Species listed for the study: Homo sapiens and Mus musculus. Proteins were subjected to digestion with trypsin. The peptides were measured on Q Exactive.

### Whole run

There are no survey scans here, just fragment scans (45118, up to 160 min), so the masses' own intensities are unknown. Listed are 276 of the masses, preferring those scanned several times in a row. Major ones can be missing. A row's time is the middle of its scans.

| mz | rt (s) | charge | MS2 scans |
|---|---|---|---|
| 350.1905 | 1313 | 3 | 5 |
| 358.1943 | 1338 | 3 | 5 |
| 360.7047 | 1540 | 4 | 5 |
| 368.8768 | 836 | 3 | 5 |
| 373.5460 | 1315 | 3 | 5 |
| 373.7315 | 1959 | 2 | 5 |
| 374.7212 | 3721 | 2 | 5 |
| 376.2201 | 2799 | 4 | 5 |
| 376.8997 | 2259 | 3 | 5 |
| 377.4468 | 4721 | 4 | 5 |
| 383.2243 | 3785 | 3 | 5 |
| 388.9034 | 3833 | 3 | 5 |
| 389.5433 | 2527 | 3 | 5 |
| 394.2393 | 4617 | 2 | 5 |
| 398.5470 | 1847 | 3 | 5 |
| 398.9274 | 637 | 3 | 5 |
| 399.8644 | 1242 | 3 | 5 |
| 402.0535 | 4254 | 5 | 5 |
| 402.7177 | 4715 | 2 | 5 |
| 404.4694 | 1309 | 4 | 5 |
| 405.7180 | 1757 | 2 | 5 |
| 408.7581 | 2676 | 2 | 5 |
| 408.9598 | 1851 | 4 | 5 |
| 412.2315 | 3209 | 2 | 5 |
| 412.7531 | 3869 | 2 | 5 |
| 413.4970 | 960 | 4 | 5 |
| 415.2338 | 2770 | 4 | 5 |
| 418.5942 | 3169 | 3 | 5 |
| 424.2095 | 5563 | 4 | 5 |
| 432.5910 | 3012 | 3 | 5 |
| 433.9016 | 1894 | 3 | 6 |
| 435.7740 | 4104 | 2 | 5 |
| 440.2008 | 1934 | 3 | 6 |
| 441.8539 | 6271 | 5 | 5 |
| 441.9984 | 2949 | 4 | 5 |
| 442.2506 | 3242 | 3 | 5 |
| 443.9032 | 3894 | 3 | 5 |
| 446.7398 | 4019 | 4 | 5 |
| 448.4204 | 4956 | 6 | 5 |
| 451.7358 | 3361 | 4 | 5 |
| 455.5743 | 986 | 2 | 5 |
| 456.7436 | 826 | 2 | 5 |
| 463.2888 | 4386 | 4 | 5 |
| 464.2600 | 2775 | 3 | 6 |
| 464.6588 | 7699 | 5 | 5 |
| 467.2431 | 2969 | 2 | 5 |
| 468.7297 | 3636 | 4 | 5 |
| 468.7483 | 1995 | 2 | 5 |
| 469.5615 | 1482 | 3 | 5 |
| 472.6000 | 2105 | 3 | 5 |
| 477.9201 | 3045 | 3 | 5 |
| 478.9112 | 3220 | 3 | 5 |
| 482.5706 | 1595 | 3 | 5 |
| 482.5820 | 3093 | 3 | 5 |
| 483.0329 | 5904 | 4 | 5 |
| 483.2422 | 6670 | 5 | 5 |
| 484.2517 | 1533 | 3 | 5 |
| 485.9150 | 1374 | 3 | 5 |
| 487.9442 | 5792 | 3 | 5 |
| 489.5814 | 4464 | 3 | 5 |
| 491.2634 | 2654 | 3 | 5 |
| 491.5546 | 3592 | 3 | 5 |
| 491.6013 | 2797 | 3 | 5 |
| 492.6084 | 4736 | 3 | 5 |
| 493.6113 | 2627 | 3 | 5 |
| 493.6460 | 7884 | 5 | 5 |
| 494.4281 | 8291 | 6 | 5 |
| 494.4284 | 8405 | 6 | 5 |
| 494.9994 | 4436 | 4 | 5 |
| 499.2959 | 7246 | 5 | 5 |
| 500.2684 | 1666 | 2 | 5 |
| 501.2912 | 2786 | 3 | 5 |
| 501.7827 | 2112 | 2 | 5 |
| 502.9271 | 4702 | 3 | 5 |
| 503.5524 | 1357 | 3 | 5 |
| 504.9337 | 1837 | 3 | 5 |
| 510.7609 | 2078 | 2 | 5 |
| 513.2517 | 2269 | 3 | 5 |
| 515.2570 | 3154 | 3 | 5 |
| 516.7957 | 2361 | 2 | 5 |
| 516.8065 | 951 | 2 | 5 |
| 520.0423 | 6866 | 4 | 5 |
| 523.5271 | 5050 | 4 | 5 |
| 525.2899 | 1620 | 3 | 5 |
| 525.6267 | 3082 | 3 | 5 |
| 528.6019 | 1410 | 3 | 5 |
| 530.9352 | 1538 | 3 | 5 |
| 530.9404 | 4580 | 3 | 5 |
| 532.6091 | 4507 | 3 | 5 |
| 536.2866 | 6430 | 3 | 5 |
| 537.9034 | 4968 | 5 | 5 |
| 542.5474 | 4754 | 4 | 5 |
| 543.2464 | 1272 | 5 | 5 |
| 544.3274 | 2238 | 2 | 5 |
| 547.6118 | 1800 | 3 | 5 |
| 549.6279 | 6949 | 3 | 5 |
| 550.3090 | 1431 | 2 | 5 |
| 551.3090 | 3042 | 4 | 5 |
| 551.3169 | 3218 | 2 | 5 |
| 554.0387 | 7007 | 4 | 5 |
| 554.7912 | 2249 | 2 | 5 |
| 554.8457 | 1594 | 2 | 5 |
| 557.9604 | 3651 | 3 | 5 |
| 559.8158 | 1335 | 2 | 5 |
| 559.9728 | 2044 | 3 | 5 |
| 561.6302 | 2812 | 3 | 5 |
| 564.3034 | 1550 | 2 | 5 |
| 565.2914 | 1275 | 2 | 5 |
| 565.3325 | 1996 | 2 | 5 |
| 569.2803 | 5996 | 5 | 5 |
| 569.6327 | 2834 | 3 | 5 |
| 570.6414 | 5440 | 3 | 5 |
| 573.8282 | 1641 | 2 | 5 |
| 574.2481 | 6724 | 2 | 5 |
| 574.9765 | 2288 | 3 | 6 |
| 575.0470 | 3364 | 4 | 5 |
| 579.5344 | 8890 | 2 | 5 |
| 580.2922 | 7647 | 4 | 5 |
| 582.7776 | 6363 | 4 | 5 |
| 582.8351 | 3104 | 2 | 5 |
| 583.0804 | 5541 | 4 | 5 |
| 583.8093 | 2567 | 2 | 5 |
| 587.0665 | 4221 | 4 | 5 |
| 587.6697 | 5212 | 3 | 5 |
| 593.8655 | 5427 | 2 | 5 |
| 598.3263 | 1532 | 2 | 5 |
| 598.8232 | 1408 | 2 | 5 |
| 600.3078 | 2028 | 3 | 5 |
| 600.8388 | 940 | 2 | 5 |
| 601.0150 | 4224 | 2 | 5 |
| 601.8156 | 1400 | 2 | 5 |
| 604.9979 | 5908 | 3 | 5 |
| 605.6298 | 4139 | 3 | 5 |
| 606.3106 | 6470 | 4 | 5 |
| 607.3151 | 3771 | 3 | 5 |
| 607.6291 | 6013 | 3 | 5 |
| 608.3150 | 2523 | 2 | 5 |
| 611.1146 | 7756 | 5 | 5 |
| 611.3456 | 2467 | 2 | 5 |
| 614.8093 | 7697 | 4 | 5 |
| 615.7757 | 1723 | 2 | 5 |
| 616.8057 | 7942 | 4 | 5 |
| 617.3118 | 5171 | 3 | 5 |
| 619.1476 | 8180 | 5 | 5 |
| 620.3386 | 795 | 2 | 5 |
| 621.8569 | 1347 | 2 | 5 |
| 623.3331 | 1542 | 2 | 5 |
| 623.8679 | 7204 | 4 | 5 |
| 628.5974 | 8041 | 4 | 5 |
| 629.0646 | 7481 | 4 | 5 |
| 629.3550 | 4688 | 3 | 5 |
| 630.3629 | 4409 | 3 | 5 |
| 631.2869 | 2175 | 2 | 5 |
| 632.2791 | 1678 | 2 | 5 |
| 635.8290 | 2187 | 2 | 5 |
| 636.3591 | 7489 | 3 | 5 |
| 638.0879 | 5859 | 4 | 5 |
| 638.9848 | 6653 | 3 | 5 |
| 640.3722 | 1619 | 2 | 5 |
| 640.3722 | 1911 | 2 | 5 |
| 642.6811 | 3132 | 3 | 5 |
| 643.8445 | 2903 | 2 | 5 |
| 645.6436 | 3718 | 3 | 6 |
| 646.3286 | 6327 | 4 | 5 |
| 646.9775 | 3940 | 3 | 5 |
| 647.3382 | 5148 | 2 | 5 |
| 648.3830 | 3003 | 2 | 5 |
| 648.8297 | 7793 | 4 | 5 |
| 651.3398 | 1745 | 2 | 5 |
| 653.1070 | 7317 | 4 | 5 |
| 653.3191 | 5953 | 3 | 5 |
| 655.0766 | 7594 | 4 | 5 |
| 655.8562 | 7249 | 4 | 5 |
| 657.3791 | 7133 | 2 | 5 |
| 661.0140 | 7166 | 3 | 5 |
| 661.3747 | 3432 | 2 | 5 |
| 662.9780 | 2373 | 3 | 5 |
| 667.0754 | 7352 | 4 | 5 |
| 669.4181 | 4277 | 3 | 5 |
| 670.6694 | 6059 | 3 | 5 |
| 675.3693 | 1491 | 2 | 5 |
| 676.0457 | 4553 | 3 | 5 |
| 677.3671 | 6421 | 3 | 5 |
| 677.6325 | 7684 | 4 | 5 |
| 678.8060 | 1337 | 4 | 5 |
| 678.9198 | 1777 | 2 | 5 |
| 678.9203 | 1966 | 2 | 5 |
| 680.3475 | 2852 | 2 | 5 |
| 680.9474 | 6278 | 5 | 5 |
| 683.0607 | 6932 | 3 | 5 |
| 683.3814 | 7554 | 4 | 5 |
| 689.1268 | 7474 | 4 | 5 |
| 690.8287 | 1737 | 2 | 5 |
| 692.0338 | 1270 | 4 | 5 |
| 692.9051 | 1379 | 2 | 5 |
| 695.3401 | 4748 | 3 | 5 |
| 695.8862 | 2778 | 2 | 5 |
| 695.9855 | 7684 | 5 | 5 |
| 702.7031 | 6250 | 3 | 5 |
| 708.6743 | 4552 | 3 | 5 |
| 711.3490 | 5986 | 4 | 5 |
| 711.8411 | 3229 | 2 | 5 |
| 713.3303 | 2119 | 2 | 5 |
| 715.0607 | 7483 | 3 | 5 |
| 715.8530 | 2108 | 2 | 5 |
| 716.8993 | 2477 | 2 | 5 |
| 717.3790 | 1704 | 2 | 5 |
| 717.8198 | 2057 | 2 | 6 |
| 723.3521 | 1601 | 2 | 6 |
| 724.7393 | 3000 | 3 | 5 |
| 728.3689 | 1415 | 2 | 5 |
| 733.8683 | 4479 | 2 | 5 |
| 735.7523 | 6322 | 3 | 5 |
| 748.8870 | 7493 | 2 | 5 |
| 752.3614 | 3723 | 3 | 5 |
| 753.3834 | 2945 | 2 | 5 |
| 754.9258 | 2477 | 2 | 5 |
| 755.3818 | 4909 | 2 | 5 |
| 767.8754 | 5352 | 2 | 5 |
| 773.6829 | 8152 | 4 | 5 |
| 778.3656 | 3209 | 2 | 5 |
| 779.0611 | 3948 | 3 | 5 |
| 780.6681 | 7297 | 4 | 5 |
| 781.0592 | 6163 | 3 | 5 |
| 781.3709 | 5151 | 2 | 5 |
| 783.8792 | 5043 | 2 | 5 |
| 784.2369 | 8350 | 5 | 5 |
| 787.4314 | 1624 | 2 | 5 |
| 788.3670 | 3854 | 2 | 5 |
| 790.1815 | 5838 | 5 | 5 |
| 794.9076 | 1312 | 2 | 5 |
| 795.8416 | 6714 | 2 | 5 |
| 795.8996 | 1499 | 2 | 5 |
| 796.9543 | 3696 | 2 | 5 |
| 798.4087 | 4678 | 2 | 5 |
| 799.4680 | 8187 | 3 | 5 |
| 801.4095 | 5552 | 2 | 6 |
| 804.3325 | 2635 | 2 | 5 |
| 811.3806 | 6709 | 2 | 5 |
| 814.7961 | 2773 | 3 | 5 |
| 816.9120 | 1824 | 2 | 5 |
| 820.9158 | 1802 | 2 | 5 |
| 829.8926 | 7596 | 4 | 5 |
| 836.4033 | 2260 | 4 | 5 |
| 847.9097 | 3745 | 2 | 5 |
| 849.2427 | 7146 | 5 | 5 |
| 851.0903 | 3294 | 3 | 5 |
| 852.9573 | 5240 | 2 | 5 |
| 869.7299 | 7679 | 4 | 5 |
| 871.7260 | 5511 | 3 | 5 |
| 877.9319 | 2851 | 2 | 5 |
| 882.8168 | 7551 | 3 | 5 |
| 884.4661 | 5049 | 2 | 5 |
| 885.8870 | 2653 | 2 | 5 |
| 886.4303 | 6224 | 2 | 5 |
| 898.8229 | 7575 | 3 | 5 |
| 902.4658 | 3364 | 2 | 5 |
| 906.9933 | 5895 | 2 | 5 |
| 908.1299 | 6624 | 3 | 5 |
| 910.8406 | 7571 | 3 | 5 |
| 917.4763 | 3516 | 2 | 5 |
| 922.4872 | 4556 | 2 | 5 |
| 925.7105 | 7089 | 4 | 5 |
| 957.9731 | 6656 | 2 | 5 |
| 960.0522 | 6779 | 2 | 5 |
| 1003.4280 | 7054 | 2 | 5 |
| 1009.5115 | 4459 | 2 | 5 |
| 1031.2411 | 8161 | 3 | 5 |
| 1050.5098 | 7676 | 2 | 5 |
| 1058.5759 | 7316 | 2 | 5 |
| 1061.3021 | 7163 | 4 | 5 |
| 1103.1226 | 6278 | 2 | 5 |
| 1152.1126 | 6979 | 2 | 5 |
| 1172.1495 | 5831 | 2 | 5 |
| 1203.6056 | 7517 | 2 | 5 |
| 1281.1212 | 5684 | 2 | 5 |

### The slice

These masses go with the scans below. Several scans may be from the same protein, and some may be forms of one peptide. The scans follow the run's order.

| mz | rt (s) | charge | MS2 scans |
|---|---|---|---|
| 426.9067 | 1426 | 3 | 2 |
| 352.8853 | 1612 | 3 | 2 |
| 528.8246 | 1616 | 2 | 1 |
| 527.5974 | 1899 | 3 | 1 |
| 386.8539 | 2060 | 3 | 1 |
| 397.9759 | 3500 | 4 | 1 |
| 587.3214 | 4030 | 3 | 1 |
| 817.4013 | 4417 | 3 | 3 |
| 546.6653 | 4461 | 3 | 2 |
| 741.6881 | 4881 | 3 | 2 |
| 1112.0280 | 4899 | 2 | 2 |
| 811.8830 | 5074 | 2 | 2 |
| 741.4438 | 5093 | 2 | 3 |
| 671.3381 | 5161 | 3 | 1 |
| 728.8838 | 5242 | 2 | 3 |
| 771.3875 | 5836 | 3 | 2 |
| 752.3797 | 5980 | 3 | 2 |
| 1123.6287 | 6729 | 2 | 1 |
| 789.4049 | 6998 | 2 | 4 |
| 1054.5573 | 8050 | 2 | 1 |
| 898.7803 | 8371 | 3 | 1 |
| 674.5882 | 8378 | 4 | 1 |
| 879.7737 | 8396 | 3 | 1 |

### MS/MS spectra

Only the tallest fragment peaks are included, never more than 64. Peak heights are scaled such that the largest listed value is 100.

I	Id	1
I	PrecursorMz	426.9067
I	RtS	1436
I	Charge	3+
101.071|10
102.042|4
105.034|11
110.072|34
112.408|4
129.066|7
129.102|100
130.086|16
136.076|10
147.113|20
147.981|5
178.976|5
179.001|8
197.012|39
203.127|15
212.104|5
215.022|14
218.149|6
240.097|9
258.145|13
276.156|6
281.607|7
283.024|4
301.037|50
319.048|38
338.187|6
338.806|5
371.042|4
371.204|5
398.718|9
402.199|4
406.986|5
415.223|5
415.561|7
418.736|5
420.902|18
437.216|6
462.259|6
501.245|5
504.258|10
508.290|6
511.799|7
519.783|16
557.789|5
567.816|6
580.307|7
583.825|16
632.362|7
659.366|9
Peak identities:
129.10: y1-H2O
147.11: y1
420.90: parent-H2O^3+
130.09: y1-NH3
258.15: y2-H2O
136.08: Imm-Y
504.26: y4
101.07: a1
240.10: b2-NH3
632.36: y5
511.80: y8^2+
462.26: y7^2+
338.19: b3-H2O
276.16: y2
501.25: b4-H2O
557.79: b9-H2O^2+
Possible identities:
1. QQVYKKVEEK, very strong

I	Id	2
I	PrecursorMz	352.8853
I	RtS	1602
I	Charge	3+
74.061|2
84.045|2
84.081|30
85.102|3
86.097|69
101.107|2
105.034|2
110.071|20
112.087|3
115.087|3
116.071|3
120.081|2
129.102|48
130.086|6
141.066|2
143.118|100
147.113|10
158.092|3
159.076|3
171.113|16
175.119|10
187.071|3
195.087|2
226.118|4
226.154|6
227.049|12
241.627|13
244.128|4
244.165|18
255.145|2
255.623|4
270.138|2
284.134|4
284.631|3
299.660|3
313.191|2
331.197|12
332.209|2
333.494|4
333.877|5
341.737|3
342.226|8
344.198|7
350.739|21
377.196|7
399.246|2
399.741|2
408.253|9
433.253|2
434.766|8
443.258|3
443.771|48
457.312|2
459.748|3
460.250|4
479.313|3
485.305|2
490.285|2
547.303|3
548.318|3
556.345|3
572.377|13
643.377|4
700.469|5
Peak identities:
143.12: a2
86.10: Imm-L/I
443.77: y8^2+
129.10: y1-H2O
84.08: Imm-K-NH3
350.74: y6^2+
244.17: y2
171.11: b2
572.38: y5
331.20: y3
147.11: y1
408.25: y7^2+
434.77: y8-H2O^2+
342.23: y6-NH3^2+
130.09: y1-NH3
226.15: y2-H2O
333.88: y9^3+
700.47: y6
244.13: internal DK
159.08: internal AD-CO
341.74: y6-H2O^2+
187.07: internal AD
443.26: internal ADKK
399.74: y7-NH3^2+
101.11: Imm-K
399.25: y7-H2O^2+
74.06: y1^2+
457.31: internal KKIS
485.31: internal DKKI
Possible identities:
1. GLADKKISPK, very strong

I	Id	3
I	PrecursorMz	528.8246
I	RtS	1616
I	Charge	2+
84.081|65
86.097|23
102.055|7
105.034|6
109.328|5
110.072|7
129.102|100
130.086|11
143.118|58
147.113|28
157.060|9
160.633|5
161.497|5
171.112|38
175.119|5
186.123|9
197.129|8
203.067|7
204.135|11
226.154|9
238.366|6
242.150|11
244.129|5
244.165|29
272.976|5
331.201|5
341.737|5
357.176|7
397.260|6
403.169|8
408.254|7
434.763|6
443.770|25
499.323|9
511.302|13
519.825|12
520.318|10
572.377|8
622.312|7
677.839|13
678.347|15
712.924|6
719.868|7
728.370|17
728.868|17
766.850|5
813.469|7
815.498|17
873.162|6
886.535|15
The same neutral mass as scan 2, in a different charge state and at about the same time. The peaks in common include that scan's b2, y1, y2, y3, y5, y7^2+ and y8^2+.
Peak identities:
129.10: y1-H2O
84.08: Imm-K-NH3
143.12: a2
171.11: b2
244.17: y2
147.11: y1
443.77: y8^2+
86.10: Imm-L/I
815.50: y7
886.54: y8
519.83: parent-H2O^2+
242.15: b3
130.09: y1-NH3
520.32: parent-NH3^2+
226.15: y2-H2O
572.38: y5
408.25: y7^2+
357.18: b4
434.76: y8-H2O^2+
331.20: y3
341.74: y6-H2O^2+
244.13: internal DK
Possible identities:
1. GLADKKISPK, very strong

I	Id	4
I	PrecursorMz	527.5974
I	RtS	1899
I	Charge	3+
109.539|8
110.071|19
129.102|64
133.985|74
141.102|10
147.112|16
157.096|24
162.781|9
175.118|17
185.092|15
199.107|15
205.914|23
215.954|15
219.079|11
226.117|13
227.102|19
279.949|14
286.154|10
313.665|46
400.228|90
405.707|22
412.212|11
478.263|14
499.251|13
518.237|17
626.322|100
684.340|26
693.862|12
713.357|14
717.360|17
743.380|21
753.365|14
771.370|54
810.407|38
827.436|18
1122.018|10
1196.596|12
Peak identities:
626.32: y6
400.23: y4
771.37: b8
313.67: y6^2+
810.41: y8
684.34: b7
157.10: internal SP-CO
405.71: y8^2+
743.38: a8
227.10: internal PE
175.12: y1
185.09: internal SP
199.11: internal PE-CO
713.36: y7
753.37: b8-H2O
226.12: internal PAG
Possible identities:
1. RVENAGGSPSPEPAGR, strong

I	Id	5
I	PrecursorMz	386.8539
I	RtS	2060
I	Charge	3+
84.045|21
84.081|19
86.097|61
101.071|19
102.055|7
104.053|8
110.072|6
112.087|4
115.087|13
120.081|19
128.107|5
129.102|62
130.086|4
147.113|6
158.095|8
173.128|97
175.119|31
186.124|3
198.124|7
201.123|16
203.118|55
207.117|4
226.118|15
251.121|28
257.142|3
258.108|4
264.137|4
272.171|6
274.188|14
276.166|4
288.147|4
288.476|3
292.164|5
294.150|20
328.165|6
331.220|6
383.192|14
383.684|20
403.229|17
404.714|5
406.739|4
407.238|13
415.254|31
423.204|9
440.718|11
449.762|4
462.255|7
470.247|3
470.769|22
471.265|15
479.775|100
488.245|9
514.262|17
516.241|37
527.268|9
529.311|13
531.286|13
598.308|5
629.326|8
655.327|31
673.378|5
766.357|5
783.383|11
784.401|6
Peak identities:
175.12: y1
655.33: y7
251.12: a2
84.05: Imm-Q-NH3
383.68: y8-NH3^2+
294.15: y9^3+
101.07: Imm-Q
120.08: Imm-F
383.19: y8-H2O^2+
440.72: y9^2+
783.38: y8
527.27: y5
104.05: Imm-M
158.10: y1-NH3
328.17: y7^2+
110.07: Imm-H
766.36: y8-NH3
598.31: y6
112.09: Imm-R-NH3
207.12: y3^2+
276.17: y2
264.14: y5^2+
470.25: y4
Possible identities:
1. FMPQGAGGHTR, very strong

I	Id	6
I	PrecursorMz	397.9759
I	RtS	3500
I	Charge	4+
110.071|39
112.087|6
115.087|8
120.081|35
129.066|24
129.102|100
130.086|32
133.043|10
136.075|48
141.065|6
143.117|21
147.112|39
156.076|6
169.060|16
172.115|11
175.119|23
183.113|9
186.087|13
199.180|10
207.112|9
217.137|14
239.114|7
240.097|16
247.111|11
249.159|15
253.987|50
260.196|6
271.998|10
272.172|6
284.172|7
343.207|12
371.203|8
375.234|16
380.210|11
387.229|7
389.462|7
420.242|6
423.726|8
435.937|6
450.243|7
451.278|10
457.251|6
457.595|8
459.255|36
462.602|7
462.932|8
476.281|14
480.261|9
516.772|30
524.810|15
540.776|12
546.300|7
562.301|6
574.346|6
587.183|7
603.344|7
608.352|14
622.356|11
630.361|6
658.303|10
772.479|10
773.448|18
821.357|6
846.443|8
Peak identities:
129.10: y1-H2O
147.11: y1
120.08: Imm-F
130.09: y1-NH3
773.45: y7
169.06: b2-NH3
524.81: y9^2+
186.09: b2
451.28: y8^2+
603.34: y5
387.23: y7^2+
574.35: y10^2+
Possible identities:
1. GQQQVFKGLNDKVK, very strong

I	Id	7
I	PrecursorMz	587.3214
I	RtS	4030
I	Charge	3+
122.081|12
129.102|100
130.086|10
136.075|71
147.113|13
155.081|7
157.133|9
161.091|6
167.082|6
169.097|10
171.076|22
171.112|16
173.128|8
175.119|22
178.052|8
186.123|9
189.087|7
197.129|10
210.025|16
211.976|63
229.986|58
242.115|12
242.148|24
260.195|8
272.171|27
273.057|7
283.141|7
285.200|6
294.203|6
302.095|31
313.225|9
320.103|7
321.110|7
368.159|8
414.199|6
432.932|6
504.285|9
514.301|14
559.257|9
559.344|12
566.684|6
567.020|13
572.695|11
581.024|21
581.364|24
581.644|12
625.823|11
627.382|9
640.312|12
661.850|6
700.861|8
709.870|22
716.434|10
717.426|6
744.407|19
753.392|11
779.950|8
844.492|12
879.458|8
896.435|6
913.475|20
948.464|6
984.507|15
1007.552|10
Peak identities:
129.10: y1-H2O
136.08: Imm-Y
744.41: y12^2+
147.11: y1
640.31: b6
844.49: y7
581.64: parent-NH3^3+
753.39: b7
716.43: y6
1007.55: y8
130.09: y1-NH3
504.29: y8^2+
294.20: y5^2+
Possible identities:
1. SGKGFYIYQEGVKRK, very strong

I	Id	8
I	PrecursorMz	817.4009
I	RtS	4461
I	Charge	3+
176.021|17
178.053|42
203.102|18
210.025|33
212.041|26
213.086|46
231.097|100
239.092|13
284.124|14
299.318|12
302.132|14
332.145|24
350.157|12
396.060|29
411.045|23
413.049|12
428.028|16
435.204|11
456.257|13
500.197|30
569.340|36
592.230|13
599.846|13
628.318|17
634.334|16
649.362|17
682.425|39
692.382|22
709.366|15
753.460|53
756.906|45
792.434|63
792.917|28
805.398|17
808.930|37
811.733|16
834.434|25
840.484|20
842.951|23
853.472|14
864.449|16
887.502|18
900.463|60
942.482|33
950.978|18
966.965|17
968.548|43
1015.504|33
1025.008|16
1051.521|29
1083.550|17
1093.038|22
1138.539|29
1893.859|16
Peak identities:
231.10: y2-H2O
792.43: b15^2+
900.46: b17^2+
753.46: b7
756.91: b14^2+
968.55: b9
682.43: b6
569.34: b5
1015.50: b19^2+
942.48: b18-NH3^2+
834.43: b16-NH3^2+
332.15: y3-H2O
842.95: b16^2+
692.38: b13^2+
1093.04: b21-NH3^2+
840.48: b8
950.98: b18^2+
811.73: parent-NH3^3+
456.26: b4
350.16: y3
Possible identities:
1. AREVLLASQKTDAEATDTEATET, very strong

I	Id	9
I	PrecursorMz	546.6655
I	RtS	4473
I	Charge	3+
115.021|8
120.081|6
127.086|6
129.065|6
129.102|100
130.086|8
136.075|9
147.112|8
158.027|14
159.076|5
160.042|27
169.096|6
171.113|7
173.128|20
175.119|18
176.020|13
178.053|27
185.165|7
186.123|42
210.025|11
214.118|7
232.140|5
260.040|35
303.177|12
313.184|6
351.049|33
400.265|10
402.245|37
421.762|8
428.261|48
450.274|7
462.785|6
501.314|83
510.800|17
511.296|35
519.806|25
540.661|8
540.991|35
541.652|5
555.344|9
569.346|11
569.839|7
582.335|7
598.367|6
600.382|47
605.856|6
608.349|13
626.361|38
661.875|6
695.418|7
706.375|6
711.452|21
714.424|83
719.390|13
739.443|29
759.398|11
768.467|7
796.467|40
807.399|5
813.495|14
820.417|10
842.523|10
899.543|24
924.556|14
Peak identities:
714.42: y7
501.31: y5
428.26: b4
600.38: y6
186.12: internal GK
796.47: b8
626.36: b6
402.25: y4
540.99: parent-NH3^3+
511.30: b10-NH3^2+
739.44: b7
519.81: b10^2+
899.54: y9
711.45: a7
175.12: y1
510.80: b10-H2O^2+
924.56: b9
608.35: b6-H2O
303.18: y3
400.27: a4
842.52: y8
540.66: parent-H2O^3+
421.76: y8^2+
450.27: y9^2+
695.42: b14-NH3^2+
171.11: internal GI
768.47: a8
214.12: internal NV
462.79: b9^2+
129.07: internal AG
598.37: a6
313.18: internal NVV
232.14: y2
159.08: internal TG
Possible identities:
1. RTGIPTLGKNVVVAGR, very strong

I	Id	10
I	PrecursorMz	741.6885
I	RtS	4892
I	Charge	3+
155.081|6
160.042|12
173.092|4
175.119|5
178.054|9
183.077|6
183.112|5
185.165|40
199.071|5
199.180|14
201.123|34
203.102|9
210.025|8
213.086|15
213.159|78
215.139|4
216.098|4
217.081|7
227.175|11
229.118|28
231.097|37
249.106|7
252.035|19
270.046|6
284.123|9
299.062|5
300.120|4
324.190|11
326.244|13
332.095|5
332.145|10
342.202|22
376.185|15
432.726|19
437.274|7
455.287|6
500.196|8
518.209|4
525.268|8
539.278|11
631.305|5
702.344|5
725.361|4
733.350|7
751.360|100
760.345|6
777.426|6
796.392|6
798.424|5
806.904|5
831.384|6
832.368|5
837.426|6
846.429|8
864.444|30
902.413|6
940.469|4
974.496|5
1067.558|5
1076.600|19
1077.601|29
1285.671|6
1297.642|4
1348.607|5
Relative to scan 8, the neutral mass is about 227.14 Da lighter. Shifted by that mass, divided by the ion's charge: that scan's b4 to 229.12 (b2 here), b5 to 342.20 (b3 here), b6 to 455.29 (b4 here), b18^2+ to 837.43 (b16^2+ here).
Peak identities:
231.10: y2-H2O
201.12: a2
229.12: b2
342.20: b3
326.24: internal VLL
324.19: b3-H2O
332.15: y3-H2O
249.11: y2
437.27: b4-H2O
1285.67: b12
837.43: b16^2+
455.29: b4
1067.56: b10-H2O
Possible identities:
1. EVLLASQKTDAEATDTEATET, strong

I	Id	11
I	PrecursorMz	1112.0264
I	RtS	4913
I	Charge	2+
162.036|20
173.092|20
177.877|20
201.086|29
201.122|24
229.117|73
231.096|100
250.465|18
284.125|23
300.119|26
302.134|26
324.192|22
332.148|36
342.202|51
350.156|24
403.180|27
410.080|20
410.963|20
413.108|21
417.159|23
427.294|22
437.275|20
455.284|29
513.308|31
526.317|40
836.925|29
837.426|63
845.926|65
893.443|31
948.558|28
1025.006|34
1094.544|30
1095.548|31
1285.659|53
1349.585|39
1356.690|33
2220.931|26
Same neutral mass as scan 10, in a different charge state and at about the same time. Recurring here: scan 10's b2, b3, b4, b12 and b16^2+.
Peak identities:
231.10: y2-H2O
229.12: b2
837.43: b16^2+
1285.66: b12
342.20: b3
526.32: b5
332.15: y3-H2O
1356.69: b13
455.28: b4
201.09: internal AE
403.18: y4-H2O
302.13: internal EAT
201.12: a2
350.16: y3
417.16: internal TDAE
284.13: internal EAT-H2O
324.19: b3-H2O
437.28: b4-H2O
173.09: internal AT
Possible identities:
1. EVLLASQKTDAEATDTEATET, strong

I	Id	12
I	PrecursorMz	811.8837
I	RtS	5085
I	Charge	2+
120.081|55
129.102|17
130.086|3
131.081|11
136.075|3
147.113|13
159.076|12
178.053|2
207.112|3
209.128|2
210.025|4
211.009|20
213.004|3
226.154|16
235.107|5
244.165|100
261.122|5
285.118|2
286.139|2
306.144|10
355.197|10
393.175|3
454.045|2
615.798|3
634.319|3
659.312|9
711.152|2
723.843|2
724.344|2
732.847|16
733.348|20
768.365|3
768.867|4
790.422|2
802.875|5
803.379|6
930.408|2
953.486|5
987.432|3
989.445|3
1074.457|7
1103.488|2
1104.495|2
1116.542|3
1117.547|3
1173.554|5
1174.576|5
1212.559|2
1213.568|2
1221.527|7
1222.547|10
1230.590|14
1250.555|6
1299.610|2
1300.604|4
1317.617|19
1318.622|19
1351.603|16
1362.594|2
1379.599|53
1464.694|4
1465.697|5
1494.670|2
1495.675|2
Peak identities:
244.17: y2
120.08: Imm-F
1379.60: b13
733.35: y13^2+ isotope
1318.62: y12 isotope
1317.62: y12
129.10: y1-H2O
226.15: y2-H2O
732.85: y13^2+
1351.60: a13
1230.59: y11
147.11: y1
159.08: b2
131.08: a2
306.14: b3
355.20: y3-H2O
659.31: y12^2+
1250.56: b12
803.38: parent-H2O^2+ isotope
235.11: internal FS
953.49: y8
1465.70: y13 isotope
802.88: parent-H2O^2+
1464.69: y13
768.87: y14^2+ isotope
1300.60: y12-NH3
615.80: y11^2+
989.45: b9
768.37: y14^2+
207.11: internal FS-CO
1117.55: y9 isotope
393.18: b4
136.08: Imm-Y
634.32: y6
1116.54: y9
130.09: y1-NH3
1213.57: y11-NH3
790.42: y7
1104.50: b11 isotope
1299.61: y12-H2O
1103.49: b11
724.34: y13-H2O^2+ isotope
723.84: y13-H2O^2+
Possible identities:
1. SAFSGGYYRGGFEPK, very strong

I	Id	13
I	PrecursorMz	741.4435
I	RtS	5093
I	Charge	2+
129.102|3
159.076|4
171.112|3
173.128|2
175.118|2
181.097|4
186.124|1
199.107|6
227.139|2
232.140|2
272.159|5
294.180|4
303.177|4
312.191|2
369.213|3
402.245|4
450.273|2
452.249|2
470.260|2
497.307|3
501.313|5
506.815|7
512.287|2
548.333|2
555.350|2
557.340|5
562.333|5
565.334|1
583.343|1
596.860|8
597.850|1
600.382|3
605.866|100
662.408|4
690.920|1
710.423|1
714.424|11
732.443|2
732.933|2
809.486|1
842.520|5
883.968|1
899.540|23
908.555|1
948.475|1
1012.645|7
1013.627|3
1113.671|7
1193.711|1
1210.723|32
Compared with scan 9, the neutral mass is about 156.10 Da lighter. The peaks in common include scan 9's y3, y4, y5, y6, y7, y8, y9 and y9^2+. Moved by the same mass: that scan's b4 to 272.16 (b3 here), b6 to 470.26 (b5 here), b7 to 583.34 (b6 here).
Peak identities:
605.87: y12^2+
1210.72: y12
899.54: y9
714.42: y7
596.86: y12-H2O^2+
1113.67: y11
506.82: y10^2+
199.11: internal PT
842.52: y8
501.31: y5
557.34: y11^2+
272.16: b3
303.18: y3
181.10: internal PT-H2O
159.08: b2
294.18: internal IPT-H2O
402.25: y4
662.41: y13^2+
171.11: internal GI
600.38: y6
369.21: b4
497.31: internal PTLGK
312.19: internal IPT
548.33: y11-H2O^2+
175.12: y1
452.25: b5-H2O
470.26: b5
232.14: y2
732.44: parent-H2O^2+
732.93: parent-NH3^2+
450.27: y9^2+
555.35: a6
565.33: b6-H2O
583.34: b6
186.12: internal GK
690.92: y14^2+
Possible identities:
1. TGIPTLGKNVVVAGR, very strong

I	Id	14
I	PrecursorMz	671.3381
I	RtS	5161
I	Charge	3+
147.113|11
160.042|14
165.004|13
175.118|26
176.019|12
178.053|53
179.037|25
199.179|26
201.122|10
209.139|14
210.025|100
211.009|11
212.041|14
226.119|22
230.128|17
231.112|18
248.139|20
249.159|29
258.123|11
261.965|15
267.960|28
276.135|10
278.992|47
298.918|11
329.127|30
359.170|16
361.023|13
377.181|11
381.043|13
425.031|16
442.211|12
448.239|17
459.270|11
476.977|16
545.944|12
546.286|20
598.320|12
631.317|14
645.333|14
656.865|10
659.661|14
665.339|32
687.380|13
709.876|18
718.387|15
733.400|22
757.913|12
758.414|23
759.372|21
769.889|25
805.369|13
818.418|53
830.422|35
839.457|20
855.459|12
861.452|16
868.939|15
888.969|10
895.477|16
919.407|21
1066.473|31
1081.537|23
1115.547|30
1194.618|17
Peak identities:
818.42: y15^2+
665.34: parent-H2O^3+
329.13: internal PCQ
769.89: y14^2+
758.41: y7
1081.54: y10
248.14: a2
709.88: y13-NH3^2+
1194.62: y11
448.24: y8^2+
359.17: b3-H2O
895.48: y8
868.94: y16^2+
718.39: y13^2+
687.38: y6
442.21: internal PCQL
545.94: y15^3+
147.11: y1
377.18: b3
258.12: b2-H2O
276.14: b2
Possible identities:
1. QFTPCQLLADHANSPNKK, very strong

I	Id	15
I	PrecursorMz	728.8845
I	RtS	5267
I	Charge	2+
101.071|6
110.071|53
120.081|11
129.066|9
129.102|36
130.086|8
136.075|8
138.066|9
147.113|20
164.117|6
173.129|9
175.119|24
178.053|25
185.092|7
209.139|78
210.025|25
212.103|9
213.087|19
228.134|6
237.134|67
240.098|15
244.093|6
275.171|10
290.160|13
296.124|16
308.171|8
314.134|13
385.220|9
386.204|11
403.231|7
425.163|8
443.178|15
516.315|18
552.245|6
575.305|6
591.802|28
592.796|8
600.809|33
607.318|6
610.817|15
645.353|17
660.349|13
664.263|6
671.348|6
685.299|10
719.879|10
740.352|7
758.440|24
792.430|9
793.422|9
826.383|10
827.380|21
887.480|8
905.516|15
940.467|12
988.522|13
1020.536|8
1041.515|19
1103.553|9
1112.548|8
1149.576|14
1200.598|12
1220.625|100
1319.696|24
Peak identities:
1220.63: y11
209.14: a2
237.13: b2
110.07: Imm-H
175.12: y1
1319.70: y12
905.52: y8
610.82: y11^2+
1149.58: y10
660.35: y12^2+
290.16: b3-H2O
120.08: Imm-F
719.88: parent-H2O^2+
792.43: y7
1020.54: y9
308.17: b3
552.25: b5
575.31: y10^2+
607.32: y5
Possible identities:
1. HVAEDLGKVFGER, very strong

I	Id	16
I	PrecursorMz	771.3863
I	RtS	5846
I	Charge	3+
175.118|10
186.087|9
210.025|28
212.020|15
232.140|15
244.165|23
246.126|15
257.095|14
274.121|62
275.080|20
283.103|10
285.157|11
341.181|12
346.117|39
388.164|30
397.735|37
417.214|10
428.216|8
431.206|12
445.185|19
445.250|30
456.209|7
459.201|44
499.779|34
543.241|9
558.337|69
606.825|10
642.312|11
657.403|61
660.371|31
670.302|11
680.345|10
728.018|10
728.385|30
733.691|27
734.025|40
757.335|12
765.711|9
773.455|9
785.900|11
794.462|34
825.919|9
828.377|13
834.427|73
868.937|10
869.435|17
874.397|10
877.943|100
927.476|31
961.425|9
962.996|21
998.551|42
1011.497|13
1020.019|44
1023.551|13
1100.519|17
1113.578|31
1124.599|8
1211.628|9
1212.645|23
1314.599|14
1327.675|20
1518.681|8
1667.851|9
Peak identities:
877.94: y16^2+
834.43: y15^2+
558.34: y5
274.12: b2
657.40: y6
459.20: b4
1020.02: y19^2+
998.55: y9
734.03: y20^3+ isotope
346.12: internal C[Carbamidomethyl]NA
397.74: y7^2+
794.46: y7
499.78: y9^2+
927.48: y17^2+
1113.58: y10
388.16: b3
445.25: y4
728.39: y13^2+
733.69: y20^3+
1212.65: y11
963.00: y18^2+
1327.68: y12
275.08: internal C[Carbamidomethyl]N
445.19: internal C[Carbamidomethyl]NAV
869.44: y16-NH3^2+
232.14: y2
246.13: a2
1314.60: b12
828.38: b15^2+
1011.50: y19-NH3^2+
341.18: internal PDK
431.21: a4
285.16: internal NAV
670.30: internal PDKDVD
785.90: y14^2+
606.83: y11^2+
680.35: y19^3+
175.12: y1
868.94: y16-H2O^2+
1667.85: y15
186.09: internal NA
825.92: y15-NH3^2+
765.71: parent-NH3^3+
428.22: internal SPDK
1518.68: b14
456.21: internal PDKD
Possible identities:
1. IC[Carbamidomethyl]NAVSPDKDVDGFHVINVGR, very strong

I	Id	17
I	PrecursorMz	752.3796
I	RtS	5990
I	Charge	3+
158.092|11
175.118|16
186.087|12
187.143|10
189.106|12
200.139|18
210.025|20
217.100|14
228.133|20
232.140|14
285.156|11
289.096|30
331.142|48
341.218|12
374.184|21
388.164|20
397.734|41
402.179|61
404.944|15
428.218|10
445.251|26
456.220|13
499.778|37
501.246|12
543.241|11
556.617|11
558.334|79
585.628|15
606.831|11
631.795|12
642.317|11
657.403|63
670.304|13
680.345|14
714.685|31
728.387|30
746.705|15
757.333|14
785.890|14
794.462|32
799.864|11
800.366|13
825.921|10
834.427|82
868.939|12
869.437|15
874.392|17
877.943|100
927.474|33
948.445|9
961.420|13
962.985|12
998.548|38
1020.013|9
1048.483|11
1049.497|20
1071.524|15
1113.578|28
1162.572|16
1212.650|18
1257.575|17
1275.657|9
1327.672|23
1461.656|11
Relative to scan 16, this peptide measures about 57.02 Da lighter. The peaks in common include that scan's y11^2+, y12, y13^2+, y15^2+, y16^2+, y17^2+, y19^2+ and y19^3+. Moved by the same mass: that scan's b2 to 217.10, b3 to 331.14, b4 to 402.18, b12 to 1257.58, b14 to 1461.66.
Peak identities:
877.94: y16^2+
834.43: y15^2+
558.33: y5
657.40: y6
402.18: b4
331.14: b3
397.73: y7^2+
998.55: y9
499.78: y9^2+
927.47: y17^2+
794.46: y7
714.69: y20^3+
289.10: internal CNA
728.39: y13^2+
1113.58: y10
445.25: y4
1327.67: y12
374.18: a4
228.13: internal IN
388.16: internal CNAV
200.14: internal IN-CO
1212.65: y11
1257.58: b12
175.12: y1
869.44: y16-NH3^2+
746.71: parent-NH3^3+
1071.52: y20^2+
680.35: y19^3+
217.10: b2
232.14: y2
800.37: b8
670.30: internal PDKDVD
456.22: b9-NH3^2+
189.11: a2
186.09: internal NA
868.94: y16-H2O^2+
501.25: b5
799.86: b15^2+
285.16: internal NAV
606.83: y11^2+
158.09: y1-NH3
1461.66: b14
825.92: y15-NH3^2+
1020.01: y19^2+
Possible identities:
1. ICNAVSPDKDVDGFHVINVGR, very strong

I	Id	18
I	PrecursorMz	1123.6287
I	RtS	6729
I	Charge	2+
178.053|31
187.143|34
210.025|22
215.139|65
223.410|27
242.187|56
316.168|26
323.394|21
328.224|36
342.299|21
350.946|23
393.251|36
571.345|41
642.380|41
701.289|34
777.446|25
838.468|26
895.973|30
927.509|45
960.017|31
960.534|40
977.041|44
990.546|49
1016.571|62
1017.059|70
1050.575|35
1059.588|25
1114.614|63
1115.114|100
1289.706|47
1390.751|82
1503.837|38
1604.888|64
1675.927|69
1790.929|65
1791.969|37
Peak identities:
1115.11: parent-NH3^2+
1390.75: y12
1675.93: y15
1790.93: y16
215.14: b2
1604.89: y14
1114.61: parent-H2O^2+
1016.57: y18^2+
242.19: internal LK
990.55: y8
1289.71: y11
927.51: b17^2+
977.04: b18^2+
571.35: b5
642.38: b6
1503.84: y13
328.22: b3
393.25: y3
1050.58: b19^2+
187.14: a2
960.02: y17^2+
895.97: y16^2+
838.47: y15^2+
Possible identities:
1. TILKDATLTALDRGQQQVFK, very strong

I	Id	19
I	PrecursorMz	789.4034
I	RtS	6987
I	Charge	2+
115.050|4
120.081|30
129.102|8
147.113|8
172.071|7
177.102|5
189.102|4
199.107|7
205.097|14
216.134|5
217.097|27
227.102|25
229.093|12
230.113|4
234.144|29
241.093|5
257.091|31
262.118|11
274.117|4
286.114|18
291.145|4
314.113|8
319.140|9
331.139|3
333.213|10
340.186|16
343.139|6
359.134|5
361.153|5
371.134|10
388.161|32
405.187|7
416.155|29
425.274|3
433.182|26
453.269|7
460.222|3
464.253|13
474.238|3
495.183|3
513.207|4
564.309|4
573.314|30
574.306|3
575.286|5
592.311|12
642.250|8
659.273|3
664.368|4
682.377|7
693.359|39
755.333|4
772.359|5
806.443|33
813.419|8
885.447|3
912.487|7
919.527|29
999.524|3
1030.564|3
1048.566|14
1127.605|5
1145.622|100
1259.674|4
Peak identities:
1145.62: y10
693.36: y6
806.44: y7
120.08: Imm-F
573.31: y10^2+
234.14: y2
919.53: y8
416.16: b5-NH3
433.18: b5
227.10: internal PE
286.11: internal GGGN
340.19: internal PEL
205.10: b2
1048.57: y9
464.25: y4
592.31: y5
229.09: internal GGN
262.12: b3
333.21: y3
319.14: b4
642.25: b7-NH3
129.10: y1-H2O
147.11: y1
199.11: internal PE-CO
453.27: internal PELL
405.19: a5
172.07: internal GN
682.38: internal PELLTQ
1127.61: y10-H2O
177.10: a2
772.36: b8
361.15: internal TQM
216.13: y2-H2O
575.29: y5-NH3
291.15: a4
513.21: b6-NH3
564.31: y10-H2O^2+
230.11: internal TQ
1259.67: y11
755.33: b8-NH3
115.05: internal GG
460.22: internal TQMV
1030.56: y9-H2O
474.24: internal LTQM
574.31: y5-H2O
659.27: b7
885.45: b9
Possible identities:
1. FGGGNPELLTQMVSK, very strong

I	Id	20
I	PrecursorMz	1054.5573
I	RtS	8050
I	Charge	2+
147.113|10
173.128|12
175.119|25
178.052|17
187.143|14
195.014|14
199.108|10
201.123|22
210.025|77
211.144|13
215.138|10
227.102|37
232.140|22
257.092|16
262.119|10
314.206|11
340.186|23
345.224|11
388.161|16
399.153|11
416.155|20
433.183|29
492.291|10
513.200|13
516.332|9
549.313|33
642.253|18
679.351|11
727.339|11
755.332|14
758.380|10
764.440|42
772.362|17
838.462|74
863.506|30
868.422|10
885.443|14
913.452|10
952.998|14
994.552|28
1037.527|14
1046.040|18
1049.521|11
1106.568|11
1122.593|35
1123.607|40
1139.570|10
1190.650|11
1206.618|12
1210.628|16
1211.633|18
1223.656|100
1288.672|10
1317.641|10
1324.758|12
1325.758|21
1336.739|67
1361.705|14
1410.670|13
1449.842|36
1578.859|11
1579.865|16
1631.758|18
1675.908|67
Against scan 19, the neutral mass is about 530.31 Da heavier. Shared peaks include that scan's b3, b5, b8 and b9. Shifted by that mass: that scan's y2 to 764.44 (y7 here), y3 to 863.51 (y8 here), y4 to 994.55 (y9 here), y6 to 1223.66 (y11 here), y7 to 1336.74 (y12 here).
Peak identities:
1223.66: y11
838.46: y15^2+
1675.91: y15
1336.74: y12
764.44: y7
227.10: internal PE
549.31: y5
863.51: y8
433.18: b5
994.55: y9
175.12: y1
340.19: internal PEL
232.14: y2
416.16: b5-NH3
642.25: b7-NH3
1046.04: parent-NH3^2+
772.36: b8
1579.87: y14 isotope
187.14: internal LT-CO
885.44: b9
755.33: b8-NH3
1206.62: y11-NH3
1578.86: y14
345.22: y3
868.42: b9-NH3
199.11: internal PE-CO
262.12: b3
215.14: internal LT
492.29: y4
Possible identities:
1. FGGGNPELLTQMVSKGFLGR, strong

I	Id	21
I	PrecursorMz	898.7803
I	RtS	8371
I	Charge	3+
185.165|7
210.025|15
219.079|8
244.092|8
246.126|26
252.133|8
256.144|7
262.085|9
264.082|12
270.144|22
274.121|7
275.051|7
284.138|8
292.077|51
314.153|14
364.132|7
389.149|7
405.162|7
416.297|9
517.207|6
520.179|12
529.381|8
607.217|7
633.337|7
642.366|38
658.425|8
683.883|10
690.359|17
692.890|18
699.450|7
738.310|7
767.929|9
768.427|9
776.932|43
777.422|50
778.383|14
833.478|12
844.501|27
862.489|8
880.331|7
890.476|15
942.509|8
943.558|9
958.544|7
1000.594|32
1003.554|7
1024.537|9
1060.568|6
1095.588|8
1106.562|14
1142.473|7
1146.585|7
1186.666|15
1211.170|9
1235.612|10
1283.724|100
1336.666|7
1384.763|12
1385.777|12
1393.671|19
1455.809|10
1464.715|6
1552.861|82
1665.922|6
Peak identities:
1283.72: y10
1552.86: y13
292.08: b2
776.93: y13^2+
642.37: y10^2+
1000.59: y8
844.50: y6
246.13: internal C[Carbamidomethyl]L-CO
270.14: internal PAT
692.89: y11^2+
890.48: y15-NH3^2+
1186.67: y9
264.08: a2
833.48: y14^2+
1385.78: y11 isotope
1384.76: y11
1455.81: y12
683.88: y11-H2O^2+
943.56: y7
768.43: y13-NH3^2+
767.93: y13-H2O^2+
416.30: y3
244.09: internal DQ
529.38: y4
219.08: internal SM
252.13: internal PAT-H2O
942.51: y16^2+
658.43: y5
284.14: internal PW
1142.47: b9
880.33: b7-H2O
389.15: internal C[Carbamidomethyl]LD
274.12: internal C[Carbamidomethyl]L
405.16: b3
256.14: internal PW-CO
1665.92: y14
517.21: internal C[Carbamidomethyl]LDQ
Possible identities:
1. MC[Carbamidomethyl]LDQYSMLPATPWGVWEIIKR, very strong

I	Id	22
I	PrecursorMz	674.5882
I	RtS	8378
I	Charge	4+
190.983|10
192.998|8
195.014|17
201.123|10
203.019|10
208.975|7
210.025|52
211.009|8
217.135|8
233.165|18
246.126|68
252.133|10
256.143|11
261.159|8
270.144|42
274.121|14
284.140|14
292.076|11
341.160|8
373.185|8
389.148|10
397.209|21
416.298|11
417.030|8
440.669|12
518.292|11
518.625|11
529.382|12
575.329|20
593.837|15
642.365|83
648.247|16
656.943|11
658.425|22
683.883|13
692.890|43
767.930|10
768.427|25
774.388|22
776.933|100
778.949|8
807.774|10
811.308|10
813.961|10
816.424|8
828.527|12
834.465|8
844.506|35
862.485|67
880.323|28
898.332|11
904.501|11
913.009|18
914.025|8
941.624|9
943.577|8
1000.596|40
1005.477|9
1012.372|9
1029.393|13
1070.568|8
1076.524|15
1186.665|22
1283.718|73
Peak identities:
776.93: y13^2+
642.37: y10^2+
1283.72: y10
246.13: internal C[Carbamidomethyl]L-CO
692.89: y11^2+
270.14: internal PAT
1000.60: y8
844.51: y6
880.32: b7-H2O
768.43: y13-NH3^2+
1186.67: y9
658.43: y5
648.25: b5
593.84: y9^2+
284.14: internal PW
274.12: internal C[Carbamidomethyl]L
683.88: y11-H2O^2+
1029.39: b8
529.38: y4
256.14: internal PW-CO
518.63: y13^3+ isotope
898.33: b7
416.30: y3
518.29: y13^3+
292.08: b2
389.15: internal C[Carbamidomethyl]LD
767.93: y13-H2O^2+
811.31: b6
252.13: internal PAT-H2O
1012.37: b8-NH3
341.16: internal PWG
943.58: y7
Possible identities:
1. MC[Carbamidomethyl]LDQYSMLPATPWGVWEIIKR isolated at M+1, very strong

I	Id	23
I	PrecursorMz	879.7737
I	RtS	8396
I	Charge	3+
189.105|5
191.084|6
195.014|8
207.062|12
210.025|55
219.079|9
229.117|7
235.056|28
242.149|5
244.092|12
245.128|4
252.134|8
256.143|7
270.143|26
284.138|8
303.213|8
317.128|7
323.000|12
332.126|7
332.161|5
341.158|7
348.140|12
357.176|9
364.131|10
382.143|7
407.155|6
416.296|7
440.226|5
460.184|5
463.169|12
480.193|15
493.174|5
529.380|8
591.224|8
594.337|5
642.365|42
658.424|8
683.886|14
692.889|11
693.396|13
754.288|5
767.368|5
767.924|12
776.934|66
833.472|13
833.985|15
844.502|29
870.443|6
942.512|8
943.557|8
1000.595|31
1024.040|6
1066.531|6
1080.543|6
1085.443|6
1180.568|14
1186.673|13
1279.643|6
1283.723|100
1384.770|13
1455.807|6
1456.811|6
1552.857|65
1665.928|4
Compared with scan 21, this peptide measures about 57.02 Da lighter. Recurring here: that scan's y11, y11^2+, y12, y13, y13^2+, y14, y14^2+ and y16^2+. Moved by the same mass: scan 21's b2 to 235.06, b3 to 348.14, b9 to 1085.44.
Peak identities:
1283.72: y10
776.93: y13^2+
1552.86: y13
642.37: y10^2+
1000.60: y8
844.50: y6
235.06: b2
270.14: internal PAT
683.89: y11-H2O^2+
693.40: y11^2+ isotope
1384.77: y11
1186.67: y9
833.47: y14^2+
767.92: y13-H2O^2+
244.09: internal DQ
207.06: a2
348.14: b3
463.17: b4
692.89: y11^2+
364.13: internal YSM-H2O
219.08: internal SM
357.18: internal LDQ
529.38: y4
942.51: y16^2+
252.13: internal PAT-H2O
658.42: y5
591.22: b5
303.21: y2
284.14: internal PW
382.14: internal YSM
341.16: internal PWG
332.13: internal CLD
256.14: internal PW-CO
229.12: internal LD
416.30: y3
191.08: internal SM-CO
1456.81: y12 isotope
1085.44: b9
1024.04: y17^2+
1455.81: y12
407.16: internal DQY
460.18: internal CLDQ
332.16: internal SML
754.29: b6
440.23: internal PWGV
1665.93: y14
Possible identities:
1. MCLDQYSMLPATPWGVWEIIKR, very strong

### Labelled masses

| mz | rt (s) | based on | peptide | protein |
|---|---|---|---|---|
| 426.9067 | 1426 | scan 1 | QQVYKKVEEK | HADHA |
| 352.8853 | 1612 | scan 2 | GLADKKISPK | HADHA |
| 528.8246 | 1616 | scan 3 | GLADKKISPK | HADHA |
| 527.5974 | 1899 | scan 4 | RVENAGGSPSPEPAGR | RSAD1 |
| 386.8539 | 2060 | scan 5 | FMPQGAGGHTR | RSAD1 |
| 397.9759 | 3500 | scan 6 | GQQQVFKGLNDKVK | HADHA |
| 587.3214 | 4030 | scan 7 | SGKGFYIYQEGVKRK | HADHA |
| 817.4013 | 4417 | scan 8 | AREVLLASQKTDAEATDTEATET | MRPS16 |
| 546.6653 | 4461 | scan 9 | RTGIPTLGKNVVVAGR | MTHFD2 |
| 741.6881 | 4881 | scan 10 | EVLLASQKTDAEATDTEATET | MRPS16 |
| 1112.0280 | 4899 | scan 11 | EVLLASQKTDAEATDTEATET | MRPS16 |
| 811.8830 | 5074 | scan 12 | SAFSGGYYRGGFEPK | DNAJC19 |
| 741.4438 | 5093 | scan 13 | TGIPTLGKNVVVAGR | MTHFD2 |
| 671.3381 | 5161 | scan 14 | QFTPCQLLADHANSPNKK | HADHA |
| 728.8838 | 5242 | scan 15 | HVAEDLGKVFGER | HADHA |
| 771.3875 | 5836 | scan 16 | IC[Carbamidomethyl]NAVSPDKDVDGFHVINVGR | MTHFD2 |
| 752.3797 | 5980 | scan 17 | ICNAVSPDKDVDGFHVINVGR | MTHFD2 |
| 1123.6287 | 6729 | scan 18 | TILKDATLTALDRGQQQVFK | HADHA |
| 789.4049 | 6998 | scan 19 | FGGGNPELLTQMVSK | HADHA |
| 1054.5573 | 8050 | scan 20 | FGGGNPELLTQMVSKGFLGR | HADHA |
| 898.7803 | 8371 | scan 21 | MC[Carbamidomethyl]LDQYSMLPATPWGVWEIIKR | MTHFD2 |
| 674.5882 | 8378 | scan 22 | MC[Carbamidomethyl]LDQYSMLPATPWGVWEIIKR isolated at M+1 | MTHFD2 |
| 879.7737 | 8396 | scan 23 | MCLDQYSMLPATPWGVWEIIKR | MTHFD2 |

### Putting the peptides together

- Scans 1, 2, 3, 6, 7, 14, 15, 18, 19 and 20: 9 peptides of Trifunctional enzyme subunit alpha, mitochondrial (HADHA, P40939). These scans cover residues 250-259, 280-289, 387-413, 598-630, 632-646 and 743-760 of its 763 residues.
- Scans 4 and 5: 2 peptides of Radical S-adenosyl methionine domain-containing protein 1, mitochondrial (RSAD1, Q9HA92). These scans cover residues 23-38 and 307-317 of its 442 residues.
- Scans 8, 10 and 11: 2 peptides of Small ribosomal subunit protein bS16m (MRPS16, Q9Y3D3). These scans cover residues 115-137 of its 137 residues.
- Scans 9, 13, 16, 17, 21, 22 and 23: 4 peptides of Bifunctional methylenetetrahydrofolate dehydrogenase/cyclohydrolase, mitochondrial (MTHFD2, P13995). These scans cover residues 144-201 of its 350 residues.